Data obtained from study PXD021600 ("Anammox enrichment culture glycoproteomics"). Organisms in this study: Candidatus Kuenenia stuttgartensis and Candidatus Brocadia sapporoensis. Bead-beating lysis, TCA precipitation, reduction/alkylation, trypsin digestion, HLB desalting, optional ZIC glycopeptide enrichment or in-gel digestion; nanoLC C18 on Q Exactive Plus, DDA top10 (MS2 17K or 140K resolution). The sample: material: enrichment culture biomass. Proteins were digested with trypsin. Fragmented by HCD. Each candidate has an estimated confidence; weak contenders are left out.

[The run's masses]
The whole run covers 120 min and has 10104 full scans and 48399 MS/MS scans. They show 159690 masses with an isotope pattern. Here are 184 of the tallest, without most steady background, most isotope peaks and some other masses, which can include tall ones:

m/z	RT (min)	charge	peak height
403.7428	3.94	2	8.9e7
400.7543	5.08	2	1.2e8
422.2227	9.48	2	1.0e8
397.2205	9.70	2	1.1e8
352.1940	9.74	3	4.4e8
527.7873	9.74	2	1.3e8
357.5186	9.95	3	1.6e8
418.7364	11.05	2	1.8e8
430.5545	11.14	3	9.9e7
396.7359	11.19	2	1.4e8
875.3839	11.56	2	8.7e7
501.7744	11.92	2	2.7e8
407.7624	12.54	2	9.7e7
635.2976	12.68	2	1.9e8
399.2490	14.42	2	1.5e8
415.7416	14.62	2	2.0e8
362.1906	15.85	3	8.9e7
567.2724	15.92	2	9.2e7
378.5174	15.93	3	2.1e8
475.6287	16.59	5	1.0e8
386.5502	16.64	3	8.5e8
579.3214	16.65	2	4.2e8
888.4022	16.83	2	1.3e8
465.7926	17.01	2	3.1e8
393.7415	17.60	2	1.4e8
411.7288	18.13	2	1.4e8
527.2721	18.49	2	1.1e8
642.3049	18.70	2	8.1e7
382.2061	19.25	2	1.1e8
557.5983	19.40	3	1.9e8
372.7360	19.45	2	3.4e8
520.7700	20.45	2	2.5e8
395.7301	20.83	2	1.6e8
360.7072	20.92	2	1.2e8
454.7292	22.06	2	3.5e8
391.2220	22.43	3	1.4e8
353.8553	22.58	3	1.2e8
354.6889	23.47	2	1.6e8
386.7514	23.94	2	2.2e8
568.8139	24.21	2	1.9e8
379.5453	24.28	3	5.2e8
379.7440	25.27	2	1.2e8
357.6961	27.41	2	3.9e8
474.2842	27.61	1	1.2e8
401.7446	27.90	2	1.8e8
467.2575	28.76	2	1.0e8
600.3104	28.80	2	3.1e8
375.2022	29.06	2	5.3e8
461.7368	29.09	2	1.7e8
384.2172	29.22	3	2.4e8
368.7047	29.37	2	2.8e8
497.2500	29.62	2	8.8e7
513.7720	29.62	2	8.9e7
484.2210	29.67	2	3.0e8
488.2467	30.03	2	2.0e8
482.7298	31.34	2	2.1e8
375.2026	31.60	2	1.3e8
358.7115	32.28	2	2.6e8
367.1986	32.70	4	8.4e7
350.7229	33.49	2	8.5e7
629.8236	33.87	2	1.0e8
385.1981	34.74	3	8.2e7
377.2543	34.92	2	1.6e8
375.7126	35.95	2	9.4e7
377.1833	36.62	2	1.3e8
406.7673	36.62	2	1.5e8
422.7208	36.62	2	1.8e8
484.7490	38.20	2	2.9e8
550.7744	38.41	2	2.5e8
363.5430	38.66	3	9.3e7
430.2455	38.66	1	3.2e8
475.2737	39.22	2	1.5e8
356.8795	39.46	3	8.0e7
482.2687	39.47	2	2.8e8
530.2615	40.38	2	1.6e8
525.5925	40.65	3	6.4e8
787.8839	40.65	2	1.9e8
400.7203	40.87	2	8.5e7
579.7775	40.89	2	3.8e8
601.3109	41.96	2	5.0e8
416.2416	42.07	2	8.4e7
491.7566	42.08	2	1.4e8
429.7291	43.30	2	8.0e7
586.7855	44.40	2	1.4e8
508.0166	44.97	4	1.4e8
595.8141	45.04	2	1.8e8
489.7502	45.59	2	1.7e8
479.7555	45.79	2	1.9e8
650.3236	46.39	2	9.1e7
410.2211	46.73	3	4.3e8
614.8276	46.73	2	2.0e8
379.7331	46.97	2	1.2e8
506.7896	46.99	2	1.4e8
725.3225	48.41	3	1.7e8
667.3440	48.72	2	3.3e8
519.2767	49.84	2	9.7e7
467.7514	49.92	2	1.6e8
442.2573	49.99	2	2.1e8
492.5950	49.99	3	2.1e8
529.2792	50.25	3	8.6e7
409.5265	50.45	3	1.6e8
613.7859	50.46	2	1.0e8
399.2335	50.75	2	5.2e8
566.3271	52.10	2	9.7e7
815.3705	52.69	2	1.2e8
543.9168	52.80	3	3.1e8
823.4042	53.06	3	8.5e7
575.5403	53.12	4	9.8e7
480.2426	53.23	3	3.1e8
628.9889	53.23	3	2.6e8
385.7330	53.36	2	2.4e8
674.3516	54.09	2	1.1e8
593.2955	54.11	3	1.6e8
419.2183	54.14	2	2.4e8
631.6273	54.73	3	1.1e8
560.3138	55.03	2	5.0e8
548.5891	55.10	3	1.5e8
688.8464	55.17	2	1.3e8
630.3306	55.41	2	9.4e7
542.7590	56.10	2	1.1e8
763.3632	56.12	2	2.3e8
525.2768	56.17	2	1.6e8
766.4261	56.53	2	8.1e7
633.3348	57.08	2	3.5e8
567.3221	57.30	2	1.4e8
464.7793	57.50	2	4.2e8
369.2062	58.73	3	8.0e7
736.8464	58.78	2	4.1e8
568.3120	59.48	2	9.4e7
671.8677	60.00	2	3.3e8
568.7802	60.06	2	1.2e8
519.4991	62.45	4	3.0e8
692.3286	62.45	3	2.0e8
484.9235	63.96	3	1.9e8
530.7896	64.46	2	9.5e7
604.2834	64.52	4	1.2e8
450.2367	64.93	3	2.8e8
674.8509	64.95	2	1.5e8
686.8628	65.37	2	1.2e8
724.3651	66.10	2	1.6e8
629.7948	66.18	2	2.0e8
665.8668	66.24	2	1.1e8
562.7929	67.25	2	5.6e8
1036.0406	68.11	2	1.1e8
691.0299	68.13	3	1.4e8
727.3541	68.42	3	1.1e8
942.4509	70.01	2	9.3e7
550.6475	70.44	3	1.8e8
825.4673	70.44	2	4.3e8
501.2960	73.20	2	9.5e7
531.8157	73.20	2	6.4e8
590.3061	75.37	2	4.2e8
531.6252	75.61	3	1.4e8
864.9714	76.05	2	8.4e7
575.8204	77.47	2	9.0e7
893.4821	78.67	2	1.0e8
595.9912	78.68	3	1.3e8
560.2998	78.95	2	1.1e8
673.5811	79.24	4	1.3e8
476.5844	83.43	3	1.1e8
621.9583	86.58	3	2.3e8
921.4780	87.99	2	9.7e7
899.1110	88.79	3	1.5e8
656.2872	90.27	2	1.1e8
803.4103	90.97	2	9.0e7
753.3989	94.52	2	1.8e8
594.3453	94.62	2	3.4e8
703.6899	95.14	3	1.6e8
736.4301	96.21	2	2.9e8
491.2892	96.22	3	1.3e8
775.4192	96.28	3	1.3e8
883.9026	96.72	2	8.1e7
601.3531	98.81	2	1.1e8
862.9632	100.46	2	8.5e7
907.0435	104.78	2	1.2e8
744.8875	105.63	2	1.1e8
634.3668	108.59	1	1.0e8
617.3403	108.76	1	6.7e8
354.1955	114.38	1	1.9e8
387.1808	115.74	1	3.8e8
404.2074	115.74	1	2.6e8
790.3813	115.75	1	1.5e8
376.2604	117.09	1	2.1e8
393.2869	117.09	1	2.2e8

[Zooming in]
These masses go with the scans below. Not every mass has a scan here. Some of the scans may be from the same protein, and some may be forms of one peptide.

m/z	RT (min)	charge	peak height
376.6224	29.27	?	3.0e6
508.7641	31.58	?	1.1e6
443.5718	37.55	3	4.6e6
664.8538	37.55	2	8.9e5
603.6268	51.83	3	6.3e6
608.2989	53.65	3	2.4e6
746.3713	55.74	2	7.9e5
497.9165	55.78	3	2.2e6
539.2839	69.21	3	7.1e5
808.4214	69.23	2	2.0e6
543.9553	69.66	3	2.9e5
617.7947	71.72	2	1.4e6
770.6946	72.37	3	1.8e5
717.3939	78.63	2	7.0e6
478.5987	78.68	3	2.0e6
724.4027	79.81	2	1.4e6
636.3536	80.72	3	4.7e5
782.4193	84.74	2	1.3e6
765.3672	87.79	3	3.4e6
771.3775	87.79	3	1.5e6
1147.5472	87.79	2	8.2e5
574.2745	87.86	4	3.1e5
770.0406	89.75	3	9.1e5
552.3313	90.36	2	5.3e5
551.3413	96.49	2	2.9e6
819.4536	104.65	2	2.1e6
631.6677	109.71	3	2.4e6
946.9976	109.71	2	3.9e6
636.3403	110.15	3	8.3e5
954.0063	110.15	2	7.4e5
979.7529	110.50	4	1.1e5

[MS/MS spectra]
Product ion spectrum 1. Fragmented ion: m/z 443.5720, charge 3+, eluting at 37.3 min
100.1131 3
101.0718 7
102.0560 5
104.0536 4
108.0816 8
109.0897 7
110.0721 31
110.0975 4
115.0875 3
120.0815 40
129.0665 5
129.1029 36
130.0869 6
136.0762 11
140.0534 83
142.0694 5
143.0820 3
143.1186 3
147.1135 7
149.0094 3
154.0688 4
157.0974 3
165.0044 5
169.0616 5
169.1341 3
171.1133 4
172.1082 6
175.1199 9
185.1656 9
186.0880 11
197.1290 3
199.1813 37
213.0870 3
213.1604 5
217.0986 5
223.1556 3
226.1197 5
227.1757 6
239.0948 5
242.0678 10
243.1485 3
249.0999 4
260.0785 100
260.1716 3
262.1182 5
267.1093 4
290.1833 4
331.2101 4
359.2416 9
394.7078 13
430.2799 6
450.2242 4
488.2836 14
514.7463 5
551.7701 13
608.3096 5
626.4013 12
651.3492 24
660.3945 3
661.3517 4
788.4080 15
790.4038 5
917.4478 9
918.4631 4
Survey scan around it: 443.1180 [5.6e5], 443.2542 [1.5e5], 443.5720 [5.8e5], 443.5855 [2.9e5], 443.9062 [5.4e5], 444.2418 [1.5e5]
Putative IDs: {"ILGQEHYEVAR[Methyl]": "good, 85%"}
Source protein: ATP synthase subunit beta (atpD, Q1Q3H0, Kuenenia stuttgartiensis)
Labelled peaks: Imm-Q (101.0718) | Imm-E (102.0560) | Imm-H (110.0721) | Imm-Y (136.0762) | y1-NH3 (172.1082) | a2 (199.1813) | b2 (227.1757) | y2-NH3 (243.1485) | y2 (260.1716) | y3 (359.2416) | y6²⁺ (394.7078) | y7-H2O²⁺ (450.2242) | y4 (488.2836) | y8-NH3²⁺ (514.7463) | y9²⁺ (551.7701) | y10²⁺ (608.3096) | y5 (651.3492) | y6 (788.4080) | y7 (917.4478)

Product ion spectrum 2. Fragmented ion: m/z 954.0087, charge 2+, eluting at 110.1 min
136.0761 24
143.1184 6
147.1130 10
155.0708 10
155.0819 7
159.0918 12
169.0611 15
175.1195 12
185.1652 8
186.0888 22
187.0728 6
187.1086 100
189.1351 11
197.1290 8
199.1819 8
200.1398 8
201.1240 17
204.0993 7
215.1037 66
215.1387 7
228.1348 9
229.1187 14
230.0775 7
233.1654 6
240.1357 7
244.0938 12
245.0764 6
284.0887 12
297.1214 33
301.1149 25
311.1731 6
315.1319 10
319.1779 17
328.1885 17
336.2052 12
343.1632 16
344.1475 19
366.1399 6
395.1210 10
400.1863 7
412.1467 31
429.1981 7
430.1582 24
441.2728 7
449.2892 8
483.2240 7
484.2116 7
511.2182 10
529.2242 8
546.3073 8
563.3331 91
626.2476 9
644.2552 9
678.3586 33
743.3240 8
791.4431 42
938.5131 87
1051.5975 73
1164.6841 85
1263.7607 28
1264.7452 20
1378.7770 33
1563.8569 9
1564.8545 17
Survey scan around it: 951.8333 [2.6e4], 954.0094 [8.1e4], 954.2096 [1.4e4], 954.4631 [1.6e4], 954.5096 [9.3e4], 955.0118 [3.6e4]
Putative IDs: {"DVEGQDVLLFIDNIFR[Methyl]": "good, 85%"}
Source protein: ATP synthase subunit beta (atpD, Q1Q3H0, Kuenenia stuttgartiensis)
Labelled peaks: EG-H2O internal (169.0611) | GQ internal (186.0888) | EG internal (187.0728) | a2 (187.1086) | y1 (189.1351) | NI-CO internal (200.1398) | VE-CO internal (201.1240) | b2 (215.1037) | NI internal (228.1348) | VE internal (229.1187) | DN internal (230.0775) | QD internal (244.0938) | EGQ-H2O internal (297.1214) | GQD internal (301.1149) | EGQ internal (315.1319) | y2-NH3 (319.1779) | DVL internal (328.1885) | y2 (336.2052) | QDV internal (343.1632) | b3 (344.1475) | GQDV internal (400.1863) | EGQD internal (430.1582) | DVLL internal (441.2728) | y3 (449.2892) | b5-H2O (511.2182) | b5 (529.2242) | y4-NH3 (546.3073) | y4 (563.3331) | b6-H2O (626.2476) | b6 (644.2552) | y5 (678.3586) | b7 (743.3240) | y6 (791.4431) | y7 (938.5131) | y8 (1051.5975) | y9 (1164.6841) | y10 (1263.7607) | y11 (1378.7770) | y13 (1563.8569) | y13 isotope (1564.8545)

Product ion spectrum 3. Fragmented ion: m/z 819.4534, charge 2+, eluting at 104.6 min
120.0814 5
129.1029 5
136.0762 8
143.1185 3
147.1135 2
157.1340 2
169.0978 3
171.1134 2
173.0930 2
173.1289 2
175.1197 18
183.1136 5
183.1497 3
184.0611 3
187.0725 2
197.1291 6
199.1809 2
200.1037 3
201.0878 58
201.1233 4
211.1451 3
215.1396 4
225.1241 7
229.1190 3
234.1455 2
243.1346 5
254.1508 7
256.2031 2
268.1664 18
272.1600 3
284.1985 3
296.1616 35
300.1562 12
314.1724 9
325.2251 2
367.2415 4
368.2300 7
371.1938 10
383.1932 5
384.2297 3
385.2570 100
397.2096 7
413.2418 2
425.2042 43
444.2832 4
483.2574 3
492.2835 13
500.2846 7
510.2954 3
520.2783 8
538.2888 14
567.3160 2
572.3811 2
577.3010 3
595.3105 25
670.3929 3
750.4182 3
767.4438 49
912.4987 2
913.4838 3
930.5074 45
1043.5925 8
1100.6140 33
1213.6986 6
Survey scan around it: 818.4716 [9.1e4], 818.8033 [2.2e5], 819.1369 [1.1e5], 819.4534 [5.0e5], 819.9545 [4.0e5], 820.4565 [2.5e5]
Putative IDs: {"[Gln->pyro-Glu]-QIAELGIYPAVDPLR": "firm, 99%"}
Source protein: ATP synthase subunit beta (atpD, Q1Q3H0, Kuenenia stuttgartiensis)
Labelled peaks: Imm-Y (136.0762) | LG-CO internal (143.1185) | PA internal (169.0978) | LG internal (171.1134) | AE-CO internal (173.0930) | y1 (175.1197) | PL-CO internal (183.1497) | a2 (197.1291) | AE internal (201.0878) | PL internal (211.1451) | EL-CO internal (215.1396) | b2 (225.1241) | EL internal (243.1346) | a3 (268.1664) | LGI internal (284.1985) | b3 (296.1616) | ELG internal (300.1562) | IAE internal (314.1724) | y3-NH3 (368.2300) | AELG internal (371.1938) | PAVD internal (383.1932) | y7²⁺ (384.2297) | y3 (385.2570) | a4 (397.2096) | ELGI internal (413.2418) | b4 (425.2042) | y4-NH3 (483.2574) | y4 (500.2846) | a5 (510.2954) | b5-H2O (520.2783) | b5 (538.2888) | a6 (567.3160) | b6-H2O (577.3010) | b6 (595.3105) | y6 (670.3929) | y7-NH3 (750.4182) | y7 (767.4438) | y8-H2O (912.4987) | y8-NH3 (913.4838) | y8 (930.5074) | y9 (1043.5925) | y10 (1100.6140) | y11 (1213.6986)

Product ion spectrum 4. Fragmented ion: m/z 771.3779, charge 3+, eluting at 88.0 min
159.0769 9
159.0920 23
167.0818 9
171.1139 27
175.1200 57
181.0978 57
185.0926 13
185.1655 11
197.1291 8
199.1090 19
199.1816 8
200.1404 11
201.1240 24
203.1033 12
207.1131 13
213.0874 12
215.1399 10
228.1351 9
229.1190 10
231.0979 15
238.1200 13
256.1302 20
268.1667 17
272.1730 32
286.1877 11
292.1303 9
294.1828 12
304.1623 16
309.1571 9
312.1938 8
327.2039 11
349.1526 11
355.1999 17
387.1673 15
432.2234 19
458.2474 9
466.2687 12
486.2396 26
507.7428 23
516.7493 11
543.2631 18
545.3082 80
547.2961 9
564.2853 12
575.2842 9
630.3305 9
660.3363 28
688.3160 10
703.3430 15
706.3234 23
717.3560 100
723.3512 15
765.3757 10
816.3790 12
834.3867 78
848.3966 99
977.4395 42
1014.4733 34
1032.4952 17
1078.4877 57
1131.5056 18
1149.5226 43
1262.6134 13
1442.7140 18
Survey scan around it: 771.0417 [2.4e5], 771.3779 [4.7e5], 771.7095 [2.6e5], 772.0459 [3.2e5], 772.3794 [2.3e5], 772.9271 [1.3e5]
Putative IDs: {"MPSAVGYQP[Oxidation]TLATEMGDLQER isolated at M+2": "good, 90%"}
Source protein: ATP synthase subunit beta (atpD, Q1Q3H0, Kuenenia stuttgartiensis)
Labelled peaks: SA internal (159.0769) | PS-H2O internal (167.0818) | AV internal (171.1139) | y1 (175.1200) | PS internal (185.0926) | TL-H2O internal (197.1291) | DL-CO internal (201.1240) | TE-CO internal (203.1033) | TE-H2O internal (213.0874) | TL internal (215.1399) | AVG internal (228.1351) | DL internal (229.1190) | TE internal (231.0979) | PSA-H2O internal (238.1200) | PSA internal (256.1302) | YQ internal (292.1303) | y2 (304.1623) | GYQ internal (349.1526) | PSAV internal (355.1999) | b4 (387.1673) | y3 (432.2234) | a5 (458.2474) | b5 (486.2396) | b6 (543.2631) | y4 (545.3082) | PSAVGY internal (575.2842) | y5 (660.3363) | b7-H2O (688.3160) | b7 (706.3234) | y6 (717.3560) | b8-H2O (816.3790) | b8 (834.3867) | y7 (848.3966) | y8 (977.4395) | y19-H2O²⁺ (1032.4952) | y9 (1078.4877) | y10-H2O (1131.5056) | y10 (1149.5226) | y11 (1262.6134)

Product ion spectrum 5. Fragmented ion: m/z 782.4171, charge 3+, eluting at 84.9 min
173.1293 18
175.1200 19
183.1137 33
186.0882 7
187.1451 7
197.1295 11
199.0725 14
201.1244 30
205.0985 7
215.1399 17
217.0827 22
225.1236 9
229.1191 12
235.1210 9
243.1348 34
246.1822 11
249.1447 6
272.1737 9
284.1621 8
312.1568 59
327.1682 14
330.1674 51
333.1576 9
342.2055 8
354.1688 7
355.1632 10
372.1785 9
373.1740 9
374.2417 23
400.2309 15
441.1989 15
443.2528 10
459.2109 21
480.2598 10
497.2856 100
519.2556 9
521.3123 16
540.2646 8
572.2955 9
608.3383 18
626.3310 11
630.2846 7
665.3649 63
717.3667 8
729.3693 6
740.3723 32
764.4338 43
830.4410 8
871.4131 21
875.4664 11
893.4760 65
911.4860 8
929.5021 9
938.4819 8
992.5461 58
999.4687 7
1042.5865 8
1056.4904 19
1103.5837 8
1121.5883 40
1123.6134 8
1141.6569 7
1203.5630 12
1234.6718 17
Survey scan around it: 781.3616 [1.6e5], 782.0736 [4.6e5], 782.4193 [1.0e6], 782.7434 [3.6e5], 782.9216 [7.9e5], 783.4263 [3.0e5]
Putative IDs: {"ESGVIDKTVLVFGQMNEPPGAR isolated at M+1": "good, 90%"}
Source protein: ATP synthase subunit beta (atpD, Q1Q3H0, Kuenenia stuttgartiensis)
Labelled peaks: y1 (175.1200) | b2-H2O (199.0725) | b2 (217.0827) | y5²⁺ (249.1447) | FGQ internal (333.1576) | b4-H2O (355.1632) | b4 (373.1740) | y4 (400.2309) | y5-NH3 (480.2598) | y5 (497.2856) | y6 (626.3310) | b7 (729.3693) | y7 (740.3723) | b8 (830.4410) | y8 (871.4131) | b9-H2O (911.4860) | b9 (929.5021) | y9 (999.4687) | b10 (1042.5865) | y10 (1056.4904) | b11 (1141.6569) | y11 (1203.5630)

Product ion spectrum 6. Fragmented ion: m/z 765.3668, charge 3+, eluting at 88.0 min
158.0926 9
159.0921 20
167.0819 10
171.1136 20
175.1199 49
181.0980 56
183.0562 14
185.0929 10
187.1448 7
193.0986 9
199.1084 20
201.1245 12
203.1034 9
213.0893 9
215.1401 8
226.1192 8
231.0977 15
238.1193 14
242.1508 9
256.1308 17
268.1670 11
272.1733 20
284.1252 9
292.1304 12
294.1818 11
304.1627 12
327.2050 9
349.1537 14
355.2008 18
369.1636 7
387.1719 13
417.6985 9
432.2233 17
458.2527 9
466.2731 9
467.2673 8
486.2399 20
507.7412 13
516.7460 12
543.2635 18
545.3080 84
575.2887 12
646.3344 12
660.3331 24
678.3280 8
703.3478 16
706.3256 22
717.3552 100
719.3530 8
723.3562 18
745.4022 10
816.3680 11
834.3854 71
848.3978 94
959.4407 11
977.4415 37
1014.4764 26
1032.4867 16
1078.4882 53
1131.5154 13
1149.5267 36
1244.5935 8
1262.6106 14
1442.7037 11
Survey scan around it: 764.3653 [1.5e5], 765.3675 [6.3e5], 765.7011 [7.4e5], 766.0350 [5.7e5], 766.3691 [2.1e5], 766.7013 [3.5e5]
Putative IDs: {"MPSAVGYQPTLATEMGDLQER": "firm, 98%"}
Source protein: ATP synthase subunit beta (atpD, Q1Q3H0, Kuenenia stuttgartiensis)
Labelled peaks: y1-NH3 (158.0926) | PS-H2O internal (167.0819) | AV internal (171.1136) | y1 (175.1199) | PT-H2O internal (181.0980) | PS internal (185.0929) | TL-CO internal (187.1448) | PT internal (199.1084) | TE-CO internal (203.1034) | TE-H2O internal (213.0893) | TL internal (215.1401) | QP internal (226.1192) | TE internal (231.0977) | PSA-H2O internal (238.1193) | LQ internal (242.1508) | PSA internal (256.1308) | YQ internal (292.1304) | y2 (304.1627) | GYQ internal (349.1537) | PSAV internal (355.2008) | b4-H2O (369.1636) | b4 (387.1719) | y3 (432.2233) | b5 (486.2399) | b6 (543.2635) | y4 (545.3080) | PSAVGY internal (575.2887) | y5 (660.3331) | a7 (678.3280) | b7 (706.3256) | y6 (717.3552) | b8-H2O (816.3680) | b8 (834.3854) | y7 (848.3978) | y8 (977.4415) | b10-H2O (1014.4764) | b10 (1032.4867) | y9 (1078.4882) | y10-H2O (1131.5154) | y10 (1149.5267) | y11-H2O (1244.5935) | y11 (1262.6106) | y13-H2O (1442.7037)

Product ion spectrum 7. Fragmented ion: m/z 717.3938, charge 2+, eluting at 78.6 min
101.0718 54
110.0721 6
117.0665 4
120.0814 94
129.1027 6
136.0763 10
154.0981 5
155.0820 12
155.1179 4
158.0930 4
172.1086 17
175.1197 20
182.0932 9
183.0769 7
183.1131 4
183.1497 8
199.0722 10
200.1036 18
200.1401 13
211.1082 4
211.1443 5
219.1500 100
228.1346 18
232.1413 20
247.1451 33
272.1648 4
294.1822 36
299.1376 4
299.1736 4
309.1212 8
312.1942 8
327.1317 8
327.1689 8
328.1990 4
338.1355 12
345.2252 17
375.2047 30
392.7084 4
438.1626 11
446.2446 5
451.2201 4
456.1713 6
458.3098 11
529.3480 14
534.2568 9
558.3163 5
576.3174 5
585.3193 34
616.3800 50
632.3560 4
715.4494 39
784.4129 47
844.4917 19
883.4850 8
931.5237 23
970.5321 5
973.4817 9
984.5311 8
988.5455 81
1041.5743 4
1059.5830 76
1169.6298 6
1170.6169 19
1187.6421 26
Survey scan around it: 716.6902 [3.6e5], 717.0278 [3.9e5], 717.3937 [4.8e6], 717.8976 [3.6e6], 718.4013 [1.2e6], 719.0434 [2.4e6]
Putative IDs: {"FVQAGSEVSALLGR": "firm, 99%"}
Source protein: ATP synthase subunit beta (atpD, Q1Q3H0, Kuenenia stuttgartiensis)
Labelled peaks: Imm-Q (101.0718) | Imm-F (120.0814) | y1-NH3 (158.0930) | QA-CO internal (172.1086) | y1 (175.1197) | QA internal (200.1036) | VQ-CO internal (200.1401) | a2 (219.1500) | VQ internal (228.1346) | y2 (232.1413) | b2 (247.1451) | VQA internal (299.1736) | y3-NH3 (328.1990) | y3 (345.2252) | b3 (375.2047) | b4 (446.2446) | y4 (458.3098) | y5 (529.3480) | y12-H2O²⁺ (585.3193) | y6 (616.3800) | y7 (715.4494) | y8 (844.4917) | y9 (931.5237) | y10-H2O (970.5321) | y10 (988.5455) | y11-H2O (1041.5743) | y11 (1059.5830) | y12-H2O (1169.6298) | y12-NH3 (1170.6169) | y12 (1187.6421)

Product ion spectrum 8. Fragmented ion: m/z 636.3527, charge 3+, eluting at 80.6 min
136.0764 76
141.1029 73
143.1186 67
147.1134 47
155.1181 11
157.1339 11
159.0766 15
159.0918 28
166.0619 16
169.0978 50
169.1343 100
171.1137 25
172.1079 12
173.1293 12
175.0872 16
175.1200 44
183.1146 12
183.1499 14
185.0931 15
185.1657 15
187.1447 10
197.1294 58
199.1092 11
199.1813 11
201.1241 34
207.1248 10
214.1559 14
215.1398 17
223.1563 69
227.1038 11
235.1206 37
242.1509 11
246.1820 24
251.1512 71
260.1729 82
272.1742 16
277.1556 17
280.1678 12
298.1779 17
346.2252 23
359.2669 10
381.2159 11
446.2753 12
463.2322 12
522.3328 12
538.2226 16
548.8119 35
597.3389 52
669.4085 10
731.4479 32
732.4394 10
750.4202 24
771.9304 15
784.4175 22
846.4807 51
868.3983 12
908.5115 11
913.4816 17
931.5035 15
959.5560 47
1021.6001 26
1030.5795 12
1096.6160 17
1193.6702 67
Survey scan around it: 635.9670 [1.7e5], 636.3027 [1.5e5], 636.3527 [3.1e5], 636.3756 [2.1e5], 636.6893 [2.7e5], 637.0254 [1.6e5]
Putative IDs: {"PAPVTTFPHLDATIALSR": "firm, 99%"}
Source protein: ATP synthase subunit beta (atpD, Q1Q3H0, Kuenenia stuttgartiensis)
Labelled peaks: a2 (141.1029) | b2 (169.0978) | y1 (175.1200) | PVT-H2O internal (280.1678) | PVT internal (298.1779) | y4 (446.2753) | PHLD internal (463.2322) | y10²⁺ (548.8119) | y11²⁺ (597.3389) | y7 (731.4479) | y8 (846.4807) | y9 (959.5560) | y10 (1096.6160) | y11 (1193.6702)

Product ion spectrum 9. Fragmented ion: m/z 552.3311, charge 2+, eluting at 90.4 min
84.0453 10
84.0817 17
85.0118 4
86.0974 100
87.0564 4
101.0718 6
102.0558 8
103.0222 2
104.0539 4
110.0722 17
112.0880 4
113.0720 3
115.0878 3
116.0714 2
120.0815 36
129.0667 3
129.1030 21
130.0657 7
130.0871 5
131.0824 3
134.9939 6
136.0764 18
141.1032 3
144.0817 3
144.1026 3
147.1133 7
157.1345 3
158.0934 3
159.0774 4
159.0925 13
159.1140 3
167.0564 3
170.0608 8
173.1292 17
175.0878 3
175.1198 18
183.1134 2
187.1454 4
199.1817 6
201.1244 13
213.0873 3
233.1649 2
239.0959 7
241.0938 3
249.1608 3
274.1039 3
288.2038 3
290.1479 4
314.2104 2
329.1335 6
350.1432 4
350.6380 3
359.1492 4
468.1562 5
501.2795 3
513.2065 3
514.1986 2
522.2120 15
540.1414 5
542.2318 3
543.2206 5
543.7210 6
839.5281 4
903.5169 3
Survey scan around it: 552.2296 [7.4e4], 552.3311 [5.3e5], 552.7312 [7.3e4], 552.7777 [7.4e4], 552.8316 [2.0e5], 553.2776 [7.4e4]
Putative IDs: {"TVLIM[Oxidation]ELIR": "good, 95%"}
Source protein: ATP synthase subunit beta (atpD, Q1Q3H0, Kuenenia stuttgartiensis)
Labelled peaks: Imm-E-H2O (84.0453) | Imm-L/I (86.0974) | Imm-E (102.0558) | Imm-M (104.0539) | Imm-R-NH3 (112.0880) | y1-NH3 (158.0934) | a2 (173.1292) | y1 (175.1198) | b2-H2O (183.1134) | b2 (201.1244) | y2 (288.2038) | b3 (314.2104)

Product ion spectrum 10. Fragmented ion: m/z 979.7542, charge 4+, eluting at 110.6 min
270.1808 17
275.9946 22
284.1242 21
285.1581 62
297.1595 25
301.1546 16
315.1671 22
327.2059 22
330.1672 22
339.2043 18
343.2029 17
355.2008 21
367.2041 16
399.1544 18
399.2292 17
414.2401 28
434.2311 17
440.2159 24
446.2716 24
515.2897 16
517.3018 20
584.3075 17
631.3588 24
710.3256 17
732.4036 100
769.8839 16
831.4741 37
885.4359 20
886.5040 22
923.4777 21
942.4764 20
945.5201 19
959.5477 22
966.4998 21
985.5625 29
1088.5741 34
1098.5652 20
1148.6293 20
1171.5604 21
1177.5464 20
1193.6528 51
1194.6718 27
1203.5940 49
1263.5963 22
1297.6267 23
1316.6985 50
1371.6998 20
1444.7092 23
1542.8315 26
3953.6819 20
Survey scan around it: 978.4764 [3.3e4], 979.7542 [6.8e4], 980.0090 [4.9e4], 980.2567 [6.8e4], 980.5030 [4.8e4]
Putative IDs: {"ANVVAEVQTAWSQVNTMAQTLDLQIDEQVTNAALSR isolated at M+1": "good, 90%"}
Labelled peaks: VVA internal (270.1808) | b3 (285.1581) | SQV-H2O internal (297.1595) | QTA internal (301.1546) | SQV internal (315.1671) | TLD internal (330.1672) | b4-NH3 (367.2041) | VVAE internal (399.2292) | AQTL internal (414.2401) | y4 (446.2716) | y5 (517.3018) | b6 (584.3075) | y6 (631.3588) | y7 (732.4036) | y8 (831.4741) | y9 (959.5477) | b10-NH3 (966.4998) | y10 (1088.5741) | y11 (1203.5940) | y12 (1316.6985)

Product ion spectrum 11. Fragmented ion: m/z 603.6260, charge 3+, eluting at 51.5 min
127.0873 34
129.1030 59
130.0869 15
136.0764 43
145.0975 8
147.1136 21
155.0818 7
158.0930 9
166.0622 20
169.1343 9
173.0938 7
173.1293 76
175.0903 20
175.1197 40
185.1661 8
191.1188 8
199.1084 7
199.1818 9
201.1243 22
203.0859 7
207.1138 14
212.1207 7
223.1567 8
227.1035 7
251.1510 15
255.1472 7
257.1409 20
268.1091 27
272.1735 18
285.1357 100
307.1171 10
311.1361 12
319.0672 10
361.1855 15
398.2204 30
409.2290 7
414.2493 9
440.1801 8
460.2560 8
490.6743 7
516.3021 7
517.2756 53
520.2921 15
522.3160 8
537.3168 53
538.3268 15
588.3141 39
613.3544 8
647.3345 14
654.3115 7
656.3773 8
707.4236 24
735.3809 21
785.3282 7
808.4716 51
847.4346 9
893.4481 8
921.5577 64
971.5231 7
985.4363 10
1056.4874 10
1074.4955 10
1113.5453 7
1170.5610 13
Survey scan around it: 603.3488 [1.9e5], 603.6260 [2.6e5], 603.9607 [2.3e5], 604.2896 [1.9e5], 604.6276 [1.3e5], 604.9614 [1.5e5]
Putative IDs: {"SIATEHGGYSAFAGVGER": "firm, 99%"}
Source protein: ATP synthase subunit beta (atpD, Q1Q3H0, Kuenenia stuttgartiensis)
Labelled peaks: Imm-Y (136.0764) | y1-NH3 (158.0930) | a2 (173.1293) | y1 (175.1197) | b2 (201.1243) | y3 (361.1855) | y4 (460.2560) | y5 (517.2756) | y6 (588.3141) | y13²⁺ (654.3115) | y7 (735.3809) | y9 (893.4481) | b10-H2O (985.4363) | b11-H2O (1056.4874) | b11 (1074.4955) | y11 (1113.5453) | y12 (1170.5610)
Apparently also in the isolation window: FHLTGIPPAPR (2+), giving y2 (272.1735) | b2 (285.1357) | b3 (398.2204) | y5 (537.3168) | y7 (707.4236) | y8 (808.4716) | y9 (921.5577)

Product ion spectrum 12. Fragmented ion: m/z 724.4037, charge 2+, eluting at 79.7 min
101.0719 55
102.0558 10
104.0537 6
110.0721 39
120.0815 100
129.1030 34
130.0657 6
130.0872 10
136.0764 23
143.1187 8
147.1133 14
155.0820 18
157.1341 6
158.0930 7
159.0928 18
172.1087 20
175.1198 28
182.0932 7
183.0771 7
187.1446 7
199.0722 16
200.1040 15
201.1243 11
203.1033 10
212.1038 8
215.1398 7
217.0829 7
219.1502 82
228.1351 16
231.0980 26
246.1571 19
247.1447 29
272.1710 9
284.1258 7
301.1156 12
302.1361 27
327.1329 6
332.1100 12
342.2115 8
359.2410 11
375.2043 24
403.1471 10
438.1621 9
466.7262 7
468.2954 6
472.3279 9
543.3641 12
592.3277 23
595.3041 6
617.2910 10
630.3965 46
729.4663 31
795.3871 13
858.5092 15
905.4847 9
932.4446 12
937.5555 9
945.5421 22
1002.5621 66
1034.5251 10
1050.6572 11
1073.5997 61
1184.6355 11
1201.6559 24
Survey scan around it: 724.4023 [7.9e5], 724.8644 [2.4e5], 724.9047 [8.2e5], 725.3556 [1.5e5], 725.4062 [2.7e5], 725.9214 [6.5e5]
Putative IDs: {"FVQAGSEVSALLGR[Methyl]": "speculative, 35%"}
Source protein: ATP synthase subunit beta (atpD, Q1Q3H0, Kuenenia stuttgartiensis), if the peptide is right
Labelled peaks: Imm-Q (101.0719) | Imm-E (102.0558) | Imm-F (120.0815) | y1-NH3 (172.1087) | SE-H2O internal (199.0722) | QA internal (200.1040) | SE internal (217.0829) | a2 (219.1502) | VQ internal (228.1351) | y2 (246.1571) | b2 (247.1447) | y3-NH3 (342.2115) | y3 (359.2410) | b3 (375.2043) | y4 (472.3279) | y5 (543.3641) | y12-H2O²⁺ (592.3277) | y6 (630.3965) | y7 (729.4663) | y8 (858.5092) | y9 (945.5421) | y10 (1002.5621) | y11 (1073.5997) | b12-H2O (1184.6355) | y12 (1201.6559)

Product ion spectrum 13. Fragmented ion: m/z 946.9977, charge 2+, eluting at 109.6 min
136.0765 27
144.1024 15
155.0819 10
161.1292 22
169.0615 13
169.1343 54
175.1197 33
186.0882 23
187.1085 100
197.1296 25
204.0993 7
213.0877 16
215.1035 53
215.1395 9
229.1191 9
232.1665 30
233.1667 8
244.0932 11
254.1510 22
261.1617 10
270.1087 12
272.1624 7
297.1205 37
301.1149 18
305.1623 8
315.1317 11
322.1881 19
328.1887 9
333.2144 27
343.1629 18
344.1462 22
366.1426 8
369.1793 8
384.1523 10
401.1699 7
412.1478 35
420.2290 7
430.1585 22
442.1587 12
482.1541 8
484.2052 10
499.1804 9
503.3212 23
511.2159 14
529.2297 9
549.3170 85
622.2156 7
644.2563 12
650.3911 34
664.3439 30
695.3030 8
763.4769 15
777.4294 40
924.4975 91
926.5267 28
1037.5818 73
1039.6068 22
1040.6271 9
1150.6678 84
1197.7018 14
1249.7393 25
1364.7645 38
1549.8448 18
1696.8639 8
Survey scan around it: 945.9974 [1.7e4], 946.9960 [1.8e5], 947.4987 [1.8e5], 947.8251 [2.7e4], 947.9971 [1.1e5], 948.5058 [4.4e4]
Relative to scan 2, this peptide measures about 14.02 Da lighter. The peaks in common include scan 2's b2, b3, b5 and b6. Shifted by that mass: that scan's y2 to 322.1881, y4 to 549.3170, y5 to 664.3439, y6 to 777.4294, y7 to 924.4975.
Putative IDs: {"DVEGQDVLLFIDNIFR": "firm, 99%"}
Source protein: ATP synthase subunit beta (atpD, Q1Q3H0, Kuenenia stuttgartiensis)
Labelled peaks: y1 (175.1197) | GQ internal (186.0882) | a2 (187.1085) | b2 (215.1035) | VE internal (229.1191) | LF-CO internal (233.1667) | QD internal (244.0932) | LF internal (261.1617) | EGQ-H2O internal (297.1205) | GQD internal (301.1149) | y2-NH3 (305.1623) | EGQ internal (315.1317) | y2 (322.1881) | DVL internal (328.1887) | QDV internal (343.1629) | b3 (344.1462) | b4 (401.1699) | EGQD internal (430.1585) | b5-H2O (511.2159) | b5 (529.2297) | y4 (549.3170) | b6 (644.2563) | y5 (664.3439) | y6 (777.4294) | y7 (924.4975) | y8 (1037.5818) | y9 (1150.6678) | y10 (1249.7393) | y11 (1364.7645) | y13 (1549.8448)

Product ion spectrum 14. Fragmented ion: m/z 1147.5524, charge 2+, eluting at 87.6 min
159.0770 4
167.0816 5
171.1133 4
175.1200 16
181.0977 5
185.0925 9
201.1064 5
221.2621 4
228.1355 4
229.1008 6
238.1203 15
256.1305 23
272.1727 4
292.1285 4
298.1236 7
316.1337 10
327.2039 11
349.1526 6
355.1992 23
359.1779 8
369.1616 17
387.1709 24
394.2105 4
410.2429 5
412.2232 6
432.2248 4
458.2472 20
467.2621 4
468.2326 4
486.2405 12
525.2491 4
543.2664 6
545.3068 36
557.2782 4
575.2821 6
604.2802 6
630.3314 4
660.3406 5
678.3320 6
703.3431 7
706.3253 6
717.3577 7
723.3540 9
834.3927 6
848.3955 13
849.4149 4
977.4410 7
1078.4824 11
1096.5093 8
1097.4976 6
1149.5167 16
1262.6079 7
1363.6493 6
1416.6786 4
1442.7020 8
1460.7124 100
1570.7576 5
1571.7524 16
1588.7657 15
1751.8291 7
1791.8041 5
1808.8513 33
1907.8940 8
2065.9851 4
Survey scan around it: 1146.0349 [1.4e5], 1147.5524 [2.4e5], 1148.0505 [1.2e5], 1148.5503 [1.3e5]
The same neutral mass as scan 6, in a different charge state and at about the same time. The peaks in common include that scan's y4, y5, y6, y7, y8, y9, y10 and y11.
Putative IDs: {"MPSAVGYQPTLATEMGDLQER": "firm, 99%"}
Source protein: ATP synthase subunit beta (atpD, Q1Q3H0, Kuenenia stuttgartiensis)
Labelled peaks: SA internal (159.0770) | PS-H2O internal (167.0816) | AV internal (171.1133) | y1 (175.1200) | PS internal (185.0925) | a2 (201.1064) | AVG internal (228.1355) | b2 (229.1008) | PSA-H2O internal (238.1203) | PSA internal (256.1305) | YQ internal (292.1285) | b3-H2O (298.1236) | b3 (316.1337) | GYQ internal (349.1526) | PSAV internal (355.1992) | a4 (359.1779) | b4-H2O (369.1616) | b4 (387.1709) | PSAVG internal (412.2232) | y3 (432.2248) | a5 (458.2472) | b5-H2O (468.2326) | b5 (486.2405) | b6-H2O (525.2491) | b6 (543.2664) | y4 (545.3068) | PSAVGY internal (575.2821) | y5 (660.3406) | a7 (678.3320) | b7 (706.3253) | y6 (717.3577) | b8 (834.3927) | y7 (848.3955) | y8 (977.4410) | y9 (1078.4824) | y10 (1149.5167) | y11 (1262.6079) | y12 (1363.6493) | y13-H2O (1442.7020) | y13 (1460.7124) | y14-H2O (1570.7576) | y14-NH3 (1571.7524) | y14 (1588.7657) | y15 (1751.8291) | y16-NH3 (1791.8041) | y16 (1808.8513) | y19 (2065.9851)

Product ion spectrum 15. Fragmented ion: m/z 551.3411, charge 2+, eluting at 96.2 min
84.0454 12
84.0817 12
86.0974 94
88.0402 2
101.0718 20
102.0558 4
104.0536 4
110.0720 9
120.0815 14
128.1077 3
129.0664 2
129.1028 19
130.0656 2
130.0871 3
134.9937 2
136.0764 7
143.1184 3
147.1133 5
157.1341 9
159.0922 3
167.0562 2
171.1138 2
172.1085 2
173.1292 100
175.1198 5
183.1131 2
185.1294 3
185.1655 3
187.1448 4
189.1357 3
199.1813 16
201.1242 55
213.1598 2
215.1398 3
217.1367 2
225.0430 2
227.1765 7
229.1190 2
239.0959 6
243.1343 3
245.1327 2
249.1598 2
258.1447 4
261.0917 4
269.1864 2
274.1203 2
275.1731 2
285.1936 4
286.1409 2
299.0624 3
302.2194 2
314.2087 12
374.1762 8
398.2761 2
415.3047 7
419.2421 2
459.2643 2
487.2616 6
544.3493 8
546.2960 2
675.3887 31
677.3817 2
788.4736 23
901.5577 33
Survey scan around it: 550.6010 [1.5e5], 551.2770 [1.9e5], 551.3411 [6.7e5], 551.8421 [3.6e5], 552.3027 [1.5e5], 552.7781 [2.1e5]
Putative IDs: {"TVLIMELIR[Methyl]": "good, 90%"}
Source protein: ATP synthase subunit beta (atpD, Q1Q3H0, Kuenenia stuttgartiensis)
Labelled peaks: Imm-E-H2O (84.0454) | Imm-L/I (86.0974) | Imm-E (102.0558) | Imm-M (104.0536) | y1-NH3 (172.1085) | a2 (173.1292) | b2-H2O (183.1131) | VL-CO internal (185.1655) | y1 (189.1357) | LI-CO internal (199.1813) | b2 (201.1242) | VL internal (213.1598) | EL-CO internal (215.1398) | IM-CO internal (217.1367) | LI internal (227.1765) | EL internal (243.1343) | IM internal (245.1327) | ME internal (261.0917) | y2-NH3 (285.1936) | y2 (302.2194) | b3 (314.2087) | IME internal (374.1762) | y3-NH3 (398.2761) | y3 (415.3047) | LIME internal (487.2616) | y4 (544.3493) | y5 (675.3887) | y6 (788.4736) | y7 (901.5577)

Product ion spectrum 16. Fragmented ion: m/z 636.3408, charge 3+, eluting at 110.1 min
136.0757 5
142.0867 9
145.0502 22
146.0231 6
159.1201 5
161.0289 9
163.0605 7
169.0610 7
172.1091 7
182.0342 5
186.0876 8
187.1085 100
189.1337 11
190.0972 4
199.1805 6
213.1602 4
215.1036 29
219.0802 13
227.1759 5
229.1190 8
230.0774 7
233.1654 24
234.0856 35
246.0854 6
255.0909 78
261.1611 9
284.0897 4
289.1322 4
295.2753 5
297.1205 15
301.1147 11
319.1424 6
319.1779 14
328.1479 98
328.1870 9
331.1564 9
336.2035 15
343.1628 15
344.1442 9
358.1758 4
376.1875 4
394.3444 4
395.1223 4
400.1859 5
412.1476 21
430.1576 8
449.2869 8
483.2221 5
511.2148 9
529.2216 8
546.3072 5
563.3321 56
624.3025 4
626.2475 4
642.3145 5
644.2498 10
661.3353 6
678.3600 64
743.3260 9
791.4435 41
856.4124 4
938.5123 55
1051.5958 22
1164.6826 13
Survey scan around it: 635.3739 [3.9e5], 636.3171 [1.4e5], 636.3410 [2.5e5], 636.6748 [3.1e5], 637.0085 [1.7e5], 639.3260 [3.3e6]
Same neutral mass as scan 2, in a different charge state and at about the same time. Recurring here: scan 2's y2, y3, y4, y5, y6, y7, y8 and y9.
Putative IDs: {"DVEGQDVLLFIDNIFR[Methyl]": "good, 90%"}
Source protein: ATP synthase subunit beta (atpD, Q1Q3H0, Kuenenia stuttgartiensis)
Labelled peaks: y1-NH3 (172.1091) | GQ internal (186.0876) | a2 (187.1085) | y1 (189.1337) | LL-CO internal (199.1805) | VL internal (213.1602) | b2 (215.1036) | LL internal (227.1759) | VE internal (229.1190) | DN internal (230.0774) | LF-CO internal (233.1654) | LF internal (261.1611) | GQD internal (301.1147) | y2-NH3 (319.1779) | DVL internal (328.1870) | y2 (336.2035) | QDV internal (343.1628) | b3 (344.1442) | FID internal (376.1875) | GQDV internal (400.1859) | EGQD internal (430.1576) | y3 (449.2869) | b5-H2O (511.2148) | b5 (529.2216) | y4-NH3 (546.3072) | y4 (563.3321) | b6-H2O (626.2475) | b6 (644.2498) | y5-NH3 (661.3353) | y5 (678.3600) | b7 (743.3260) | y6 (791.4435) | b8 (856.4124) | y7 (938.5123) | y8 (1051.5958) | y9 (1164.6826)

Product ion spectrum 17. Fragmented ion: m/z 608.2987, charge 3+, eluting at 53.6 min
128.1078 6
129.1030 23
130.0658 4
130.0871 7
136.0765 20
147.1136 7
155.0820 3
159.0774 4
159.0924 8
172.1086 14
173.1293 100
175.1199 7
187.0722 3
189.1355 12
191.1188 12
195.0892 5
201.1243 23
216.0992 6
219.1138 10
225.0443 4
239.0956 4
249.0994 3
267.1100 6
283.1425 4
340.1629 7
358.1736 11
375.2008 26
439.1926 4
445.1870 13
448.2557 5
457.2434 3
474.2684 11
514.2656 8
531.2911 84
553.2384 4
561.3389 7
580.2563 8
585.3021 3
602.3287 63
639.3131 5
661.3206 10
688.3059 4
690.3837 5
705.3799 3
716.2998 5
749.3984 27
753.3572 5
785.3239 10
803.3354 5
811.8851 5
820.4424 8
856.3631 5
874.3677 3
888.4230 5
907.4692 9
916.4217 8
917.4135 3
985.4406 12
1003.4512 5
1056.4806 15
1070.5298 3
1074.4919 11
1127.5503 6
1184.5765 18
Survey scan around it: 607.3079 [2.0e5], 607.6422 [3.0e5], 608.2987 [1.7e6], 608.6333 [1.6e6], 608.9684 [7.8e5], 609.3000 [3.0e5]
Compared with scan 11, the neutral mass is about 14.02 Da heavier. Recurring here: that scan's b2 and b11. Moved by the same mass: scan 11's y1 to 189.1355, y3 to 375.2008, y4 to 474.2684, y5 to 531.2911, y6 to 602.3287.
Putative IDs: {"SIATEHGGYSAFAGVGER[Methyl]": "tentative, 50%", "SIATEHGGYSAFAGVGE[Methyl]R": "speculative, 35%"}
The fragments leave the site open.
Source protein: ATP synthase subunit beta (atpD, Q1Q3H0, Kuenenia stuttgartiensis)
Labelled peaks, taking the likeliest candidate: Imm-Y (136.0765) | SA internal (159.0774) | y1-NH3 (172.1086) | a2 (173.1293) | GE internal (187.0722) | y1 (189.1355) | AF-CO internal (191.1188) | HG internal (195.0892) | b2 (201.1243) | AF internal (219.1138) | EH-H2O internal (249.0994) | EH internal (267.1100) | y3-NH3 (358.1736) | y3 (375.2008) | ATEH internal (439.1926) | y4-NH3 (457.2434) | y4 (474.2684) | y5-NH3 (514.2656) | y5 (531.2911) | y6-NH3 (585.3021) | y6 (602.3287) | b6 (639.3131) | y13²⁺ (661.3206) | y7 (749.3984) | b8 (753.3572) | y16²⁺ (811.8851) | y8 (820.4424) | a9 (888.4230) | y9 (907.4692) | b9 (916.4217) | b10-H2O (985.4406) | b10 (1003.4512) | b11-H2O (1056.4806) | y10 (1070.5298) | b11 (1074.4919) | y11 (1127.5503) | y12 (1184.5765)

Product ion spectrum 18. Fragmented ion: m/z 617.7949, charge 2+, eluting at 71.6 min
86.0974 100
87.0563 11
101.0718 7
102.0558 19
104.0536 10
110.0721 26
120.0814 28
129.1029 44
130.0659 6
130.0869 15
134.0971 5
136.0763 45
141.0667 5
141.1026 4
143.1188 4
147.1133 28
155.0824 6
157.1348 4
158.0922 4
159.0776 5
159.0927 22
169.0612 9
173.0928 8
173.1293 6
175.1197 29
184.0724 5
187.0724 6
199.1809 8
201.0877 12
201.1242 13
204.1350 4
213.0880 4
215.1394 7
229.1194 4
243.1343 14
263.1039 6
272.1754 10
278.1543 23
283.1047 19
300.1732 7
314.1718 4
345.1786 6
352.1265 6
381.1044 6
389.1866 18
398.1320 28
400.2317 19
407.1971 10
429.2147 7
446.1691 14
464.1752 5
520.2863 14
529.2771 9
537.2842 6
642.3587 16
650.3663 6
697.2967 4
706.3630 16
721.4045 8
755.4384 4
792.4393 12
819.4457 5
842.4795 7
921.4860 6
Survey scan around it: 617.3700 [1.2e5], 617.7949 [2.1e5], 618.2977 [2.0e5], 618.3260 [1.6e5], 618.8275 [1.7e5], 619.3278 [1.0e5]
Putative IDs: {"EGNDLWLEMK": "firm, 99%"}
Source protein: ATP synthase subunit beta (atpD, Q1Q3H0, Kuenenia stuttgartiensis)
Labelled peaks: Imm-L/I (86.0974) | Imm-N (87.0563) | a1 (102.0558) | Imm-M (104.0536) | y1-H2O (129.1029) | y1-NH3 (130.0869) | y1 (147.1133) | a2 (159.0776) | Imm-W (159.0927) | b2-H2O (169.0612) | b2 (187.0724) | DL-CO internal (201.1242) | LE-CO internal (215.1394) | DL internal (229.1194) | LE internal (243.1343) | LW-CO internal (272.1754) | y2 (278.1543) | b3-H2O (283.1047) | LW internal (300.1732) | y3-H2O (389.1866) | b4-H2O (398.1320) | y3 (407.1971) | WLE internal (429.2147) | y4 (520.2863) | b6-H2O (697.2967) | y5 (706.3630) | y6 (819.4457)

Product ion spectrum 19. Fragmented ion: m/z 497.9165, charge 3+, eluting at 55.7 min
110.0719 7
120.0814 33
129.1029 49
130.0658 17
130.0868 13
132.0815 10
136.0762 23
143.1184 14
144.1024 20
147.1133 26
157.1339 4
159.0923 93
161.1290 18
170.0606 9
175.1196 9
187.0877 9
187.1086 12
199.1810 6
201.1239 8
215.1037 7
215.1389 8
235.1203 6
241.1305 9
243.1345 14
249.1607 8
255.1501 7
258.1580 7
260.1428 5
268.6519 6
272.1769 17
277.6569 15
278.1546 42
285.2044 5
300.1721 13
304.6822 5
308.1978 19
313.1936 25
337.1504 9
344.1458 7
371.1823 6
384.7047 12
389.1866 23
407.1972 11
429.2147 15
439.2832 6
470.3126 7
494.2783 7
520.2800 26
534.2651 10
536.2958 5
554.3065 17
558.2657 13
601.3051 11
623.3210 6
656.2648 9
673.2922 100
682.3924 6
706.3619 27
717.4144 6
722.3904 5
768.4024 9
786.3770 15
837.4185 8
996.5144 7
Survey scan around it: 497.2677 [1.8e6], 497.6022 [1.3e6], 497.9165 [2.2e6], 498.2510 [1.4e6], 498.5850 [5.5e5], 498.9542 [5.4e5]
Against scan 18, this peptide measures about 257.15 Da heavier. Shared peaks include that scan's y1, y2, y3, y4 and y5.
Putative IDs: {"TREGNDLWLEMK": "firm, 99%"}
Source protein: ATP synthase subunit beta (atpD, Q1Q3H0, Kuenenia stuttgartiensis)
Labelled peaks: y1-H2O (129.1029) | y1-NH3 (130.0868) | y1 (147.1133) | Imm-W (159.0923) | LE-CO internal (215.1389) | b2-NH3 (241.1305) | LE internal (243.1345) | b2 (258.1580) | y2-H2O (260.1428) | LW-CO internal (272.1769) | y2 (278.1546) | LW internal (300.1721) | b6²⁺ (337.1504) | y3-H2O (389.1866) | y3 (407.1972) | WLE internal (429.2147) | y4 (520.2800) | b9-H2O²⁺ (534.2651) | b5 (558.2657) | b6-NH3 (656.2648) | b6 (673.2922) | y5 (706.3619) | b7 (786.3770)

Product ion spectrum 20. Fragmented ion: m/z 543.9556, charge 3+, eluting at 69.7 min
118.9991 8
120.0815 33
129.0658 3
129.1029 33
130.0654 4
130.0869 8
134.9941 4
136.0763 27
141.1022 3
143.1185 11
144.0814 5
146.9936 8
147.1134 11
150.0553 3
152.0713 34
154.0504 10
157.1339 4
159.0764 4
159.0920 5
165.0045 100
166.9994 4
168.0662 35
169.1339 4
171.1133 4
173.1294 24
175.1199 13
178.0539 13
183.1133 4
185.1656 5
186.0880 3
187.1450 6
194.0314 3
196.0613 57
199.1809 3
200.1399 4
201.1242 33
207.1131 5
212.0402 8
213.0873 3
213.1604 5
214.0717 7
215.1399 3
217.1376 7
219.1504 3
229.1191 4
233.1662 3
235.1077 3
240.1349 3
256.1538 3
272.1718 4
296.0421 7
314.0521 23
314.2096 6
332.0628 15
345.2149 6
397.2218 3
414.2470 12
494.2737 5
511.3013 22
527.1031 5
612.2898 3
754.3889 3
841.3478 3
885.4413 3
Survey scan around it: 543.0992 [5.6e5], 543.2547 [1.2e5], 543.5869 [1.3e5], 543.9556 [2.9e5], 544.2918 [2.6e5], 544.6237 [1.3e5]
Putative IDs: unassigned

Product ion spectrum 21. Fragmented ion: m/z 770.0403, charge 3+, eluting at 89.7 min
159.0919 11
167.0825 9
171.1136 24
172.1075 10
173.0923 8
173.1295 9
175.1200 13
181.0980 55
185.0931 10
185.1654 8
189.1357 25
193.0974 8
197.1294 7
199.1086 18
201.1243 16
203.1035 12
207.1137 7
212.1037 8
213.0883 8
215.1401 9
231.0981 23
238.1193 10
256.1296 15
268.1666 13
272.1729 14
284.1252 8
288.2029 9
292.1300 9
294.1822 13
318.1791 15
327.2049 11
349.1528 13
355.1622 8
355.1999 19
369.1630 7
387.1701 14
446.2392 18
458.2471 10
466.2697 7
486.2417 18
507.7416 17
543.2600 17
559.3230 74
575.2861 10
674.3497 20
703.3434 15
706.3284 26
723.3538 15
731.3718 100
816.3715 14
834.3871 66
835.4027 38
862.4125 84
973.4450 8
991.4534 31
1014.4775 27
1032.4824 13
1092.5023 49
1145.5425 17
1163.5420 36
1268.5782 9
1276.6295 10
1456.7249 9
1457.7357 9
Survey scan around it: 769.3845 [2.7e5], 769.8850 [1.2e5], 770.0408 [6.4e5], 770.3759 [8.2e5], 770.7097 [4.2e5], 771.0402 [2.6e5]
Relative to scan 14, the neutral mass is about 14.01 Da heavier. The peaks in common include scan 14's b4, b5, b6, b7, b8 and y1. Moved by the same mass: scan 14's y3 to 446.2392, y4 to 559.3230, y5 to 674.3497, y6 to 731.3718, y7 to 862.4125.
Putative IDs: {"MPSAVGYQPTLATEMGDLQE[Methyl]R": "tentative, 60%", "MPSAVGYQPTLATEMGDLQER[Methyl]": "speculative, 30%"}
The fragments leave the site open.
Source protein: ATP synthase subunit beta (atpD, Q1Q3H0, Kuenenia stuttgartiensis)
Labelled peaks, taking the likeliest candidate: PS-H2O internal (167.0825) | AV internal (171.1136) | AT internal (173.0923) | y1 (175.1200) | PT-H2O internal (181.0980) | PS internal (185.0931) | TL-H2O internal (197.1294) | PT internal (199.1086) | TE-CO internal (203.1035) | TE-H2O internal (213.0883) | TL internal (215.1401) | TE internal (231.0981) | PSA-H2O internal (238.1193) | PSA internal (256.1296) | YQ internal (292.1300) | y2 (318.1791) | GYQ internal (349.1528) | PSAV internal (355.1999) | b4-H2O (369.1630) | b4 (387.1701) | y3 (446.2392) | a5 (458.2471) | b5 (486.2417) | b6 (543.2600) | y4 (559.3230) | PSAVGY internal (575.2861) | y5 (674.3497) | b7 (706.3284) | y6 (731.3718) | b8-H2O (816.3715) | b8 (834.3871) | y7 (862.4125) | y8-H2O (973.4450) | y8 (991.4534) | b10-H2O (1014.4775) | b10 (1032.4824) | y9 (1092.5023) | y10-H2O (1145.5425) | y10 (1163.5420) | y11 (1276.6295) | y13-H2O (1456.7249) | y13-H2O isotope (1457.7357)

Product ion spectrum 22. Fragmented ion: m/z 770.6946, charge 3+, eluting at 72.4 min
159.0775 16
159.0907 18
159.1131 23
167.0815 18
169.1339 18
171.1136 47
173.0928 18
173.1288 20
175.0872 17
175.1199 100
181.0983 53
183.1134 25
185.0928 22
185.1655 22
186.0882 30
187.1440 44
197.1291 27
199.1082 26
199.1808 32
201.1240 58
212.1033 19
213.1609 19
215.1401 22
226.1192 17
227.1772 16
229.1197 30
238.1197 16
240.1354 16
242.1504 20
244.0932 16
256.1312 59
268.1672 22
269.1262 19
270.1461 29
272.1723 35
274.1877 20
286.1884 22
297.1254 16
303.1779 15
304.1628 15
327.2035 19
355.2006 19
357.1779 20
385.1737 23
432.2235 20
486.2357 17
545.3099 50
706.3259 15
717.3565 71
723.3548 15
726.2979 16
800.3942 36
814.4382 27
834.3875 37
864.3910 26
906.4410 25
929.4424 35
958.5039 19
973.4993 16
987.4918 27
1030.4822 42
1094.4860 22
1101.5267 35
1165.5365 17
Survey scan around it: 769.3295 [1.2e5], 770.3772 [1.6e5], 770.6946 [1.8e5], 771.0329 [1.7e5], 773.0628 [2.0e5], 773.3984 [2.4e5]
Relative to scan 14, the neutral mass is about 15.97 Da heavier. Recurring here: scan 14's b5, b7, b8, y1, y3, y4 and y6.
Putative IDs: {"MPSAVGYQPTLATEM[Oxidation]GDLQER": "good, 90%"}
Source protein: ATP synthase subunit beta (atpD, Q1Q3H0, Kuenenia stuttgartiensis)
Labelled peaks: y1 (175.1199) | PSA-H2O internal (238.1197) | PSA internal (256.1312) | y2 (304.1628) | PSAV internal (355.2006) | DLQ internal (357.1779) | y3 (432.2235) | b5 (486.2357) | y4 (545.3099) | b7 (706.3259) | y6 (717.3565) | y7-CH4SO (800.3942) | b8 (834.3875) | y7 (864.3910) | y8-CH4SO (929.4424) | y9-CH4SO (1030.4822) | y9 (1094.4860) | y10-CH4SO (1101.5267)

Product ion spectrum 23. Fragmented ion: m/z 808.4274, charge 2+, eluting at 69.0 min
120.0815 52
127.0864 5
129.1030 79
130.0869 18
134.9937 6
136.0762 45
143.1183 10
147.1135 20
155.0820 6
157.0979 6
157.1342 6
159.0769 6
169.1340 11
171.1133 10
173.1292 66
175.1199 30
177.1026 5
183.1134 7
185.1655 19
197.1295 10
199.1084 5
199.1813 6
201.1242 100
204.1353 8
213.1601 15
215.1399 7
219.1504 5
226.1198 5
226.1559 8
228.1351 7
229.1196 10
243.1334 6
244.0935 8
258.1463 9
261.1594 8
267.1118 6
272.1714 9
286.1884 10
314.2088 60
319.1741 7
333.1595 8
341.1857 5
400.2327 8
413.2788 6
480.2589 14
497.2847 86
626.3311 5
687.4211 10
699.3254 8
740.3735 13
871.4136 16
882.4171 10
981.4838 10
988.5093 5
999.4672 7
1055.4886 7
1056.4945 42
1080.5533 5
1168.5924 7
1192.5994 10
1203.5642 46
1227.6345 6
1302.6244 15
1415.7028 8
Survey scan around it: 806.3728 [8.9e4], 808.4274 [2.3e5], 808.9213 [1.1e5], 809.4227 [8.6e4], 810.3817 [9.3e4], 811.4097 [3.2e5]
Putative IDs: {"TVLVFGQMNEPPGAR": "good, 90%"}
Source protein: ATP synthase subunit beta (atpD, Q1Q3H0, Kuenenia stuttgartiensis)
Labelled peaks: Imm-F (120.0815) | PG-CO internal (127.0864) | PG internal (155.0820) | a2 (173.1292) | y1 (175.1199) | b2-H2O (183.1134) | VL-CO internal (185.1655) | b2 (201.1242) | VL internal (213.1601) | PGA internal (226.1198) | NE internal (244.0935) | b3 (314.2088) | FGQ internal (333.1595) | y4 (400.2327) | b4 (413.2788) | y5-NH3 (480.2589) | y5 (497.2847) | y6 (626.3311) | y7 (740.3735) | y8 (871.4136) | y9 (999.4672) | y10 (1056.4945) | y11 (1203.5642) | y12 (1302.6244)

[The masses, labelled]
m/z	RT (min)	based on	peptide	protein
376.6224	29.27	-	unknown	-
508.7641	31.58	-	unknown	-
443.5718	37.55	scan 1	ILGQEHYEVAR[Methyl]	atpD
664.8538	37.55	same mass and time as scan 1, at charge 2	ILGQEHYEVAR[Methyl]	atpD
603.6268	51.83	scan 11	SIATEHGGYSAFAGVGER	atpD
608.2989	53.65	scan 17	SIATEHGGYSAFAGVGER[Methyl] (site uncertain)	atpD
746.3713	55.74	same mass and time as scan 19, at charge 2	TREGNDLWLEMK	atpD
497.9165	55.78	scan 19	TREGNDLWLEMK	atpD
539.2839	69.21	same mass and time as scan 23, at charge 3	TVLVFGQMNEPPGAR	atpD
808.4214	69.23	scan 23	TVLVFGQMNEPPGAR	atpD
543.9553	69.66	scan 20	unknown	-
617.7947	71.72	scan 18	EGNDLWLEMK	atpD
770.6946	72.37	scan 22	MPSAVGYQPTLATEM[Oxidation]GDLQER	atpD
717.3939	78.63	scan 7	FVQAGSEVSALLGR	atpD
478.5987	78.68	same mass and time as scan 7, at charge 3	FVQAGSEVSALLGR	atpD
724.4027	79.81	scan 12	FVQAGSEVSALLGR[Methyl] (only a guess)	atpD, if the peptide is right
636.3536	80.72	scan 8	PAPVTTFPHLDATIALSR	atpD
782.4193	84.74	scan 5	ESGVIDKTVLVFGQMNEPPGAR isolated at M+1	atpD
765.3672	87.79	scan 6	MPSAVGYQPTLATEMGDLQER	atpD
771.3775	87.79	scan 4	MPSAVGYQP[Oxidation]TLATEMGDLQER isolated at M+2	atpD
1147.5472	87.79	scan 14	MPSAVGYQPTLATEMGDLQER	atpD
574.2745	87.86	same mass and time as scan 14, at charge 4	MPSAVGYQPTLATEMGDLQER	atpD
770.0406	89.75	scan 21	MPSAVGYQPTLATEMGDLQE[Methyl]R (site uncertain)	atpD
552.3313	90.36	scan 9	TVLIM[Oxidation]ELIR	atpD
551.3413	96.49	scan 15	TVLIMELIR[Methyl]	atpD
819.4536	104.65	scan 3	[Gln->pyro-Glu]-QIAELGIYPAVDPLR	atpD
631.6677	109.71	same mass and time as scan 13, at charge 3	DVEGQDVLLFIDNIFR	atpD
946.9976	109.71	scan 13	DVEGQDVLLFIDNIFR	atpD
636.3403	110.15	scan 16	DVEGQDVLLFIDNIFR[Methyl]	atpD
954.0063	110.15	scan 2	DVEGQDVLLFIDNIFR[Methyl]	atpD
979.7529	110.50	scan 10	ANVVAEVQTAWSQVNTMAQTLDLQIDEQVTNAALSR isolated at M+1	-

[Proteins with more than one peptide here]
- Scans 1, 2, 3, 4, 5, 6, 7, 8, 9, 11, 13, 14, 15, 16, 17, 18, 19, 21, 22 and 23: 12 peptides of ATP synthase subunit beta (atpD, Q1Q3H0, Kuenenia stuttgartiensis). These scans cover residues 165-225, 241-291, 316-348 and 358-368 of its 471 residues. Scan 12 may belong here too.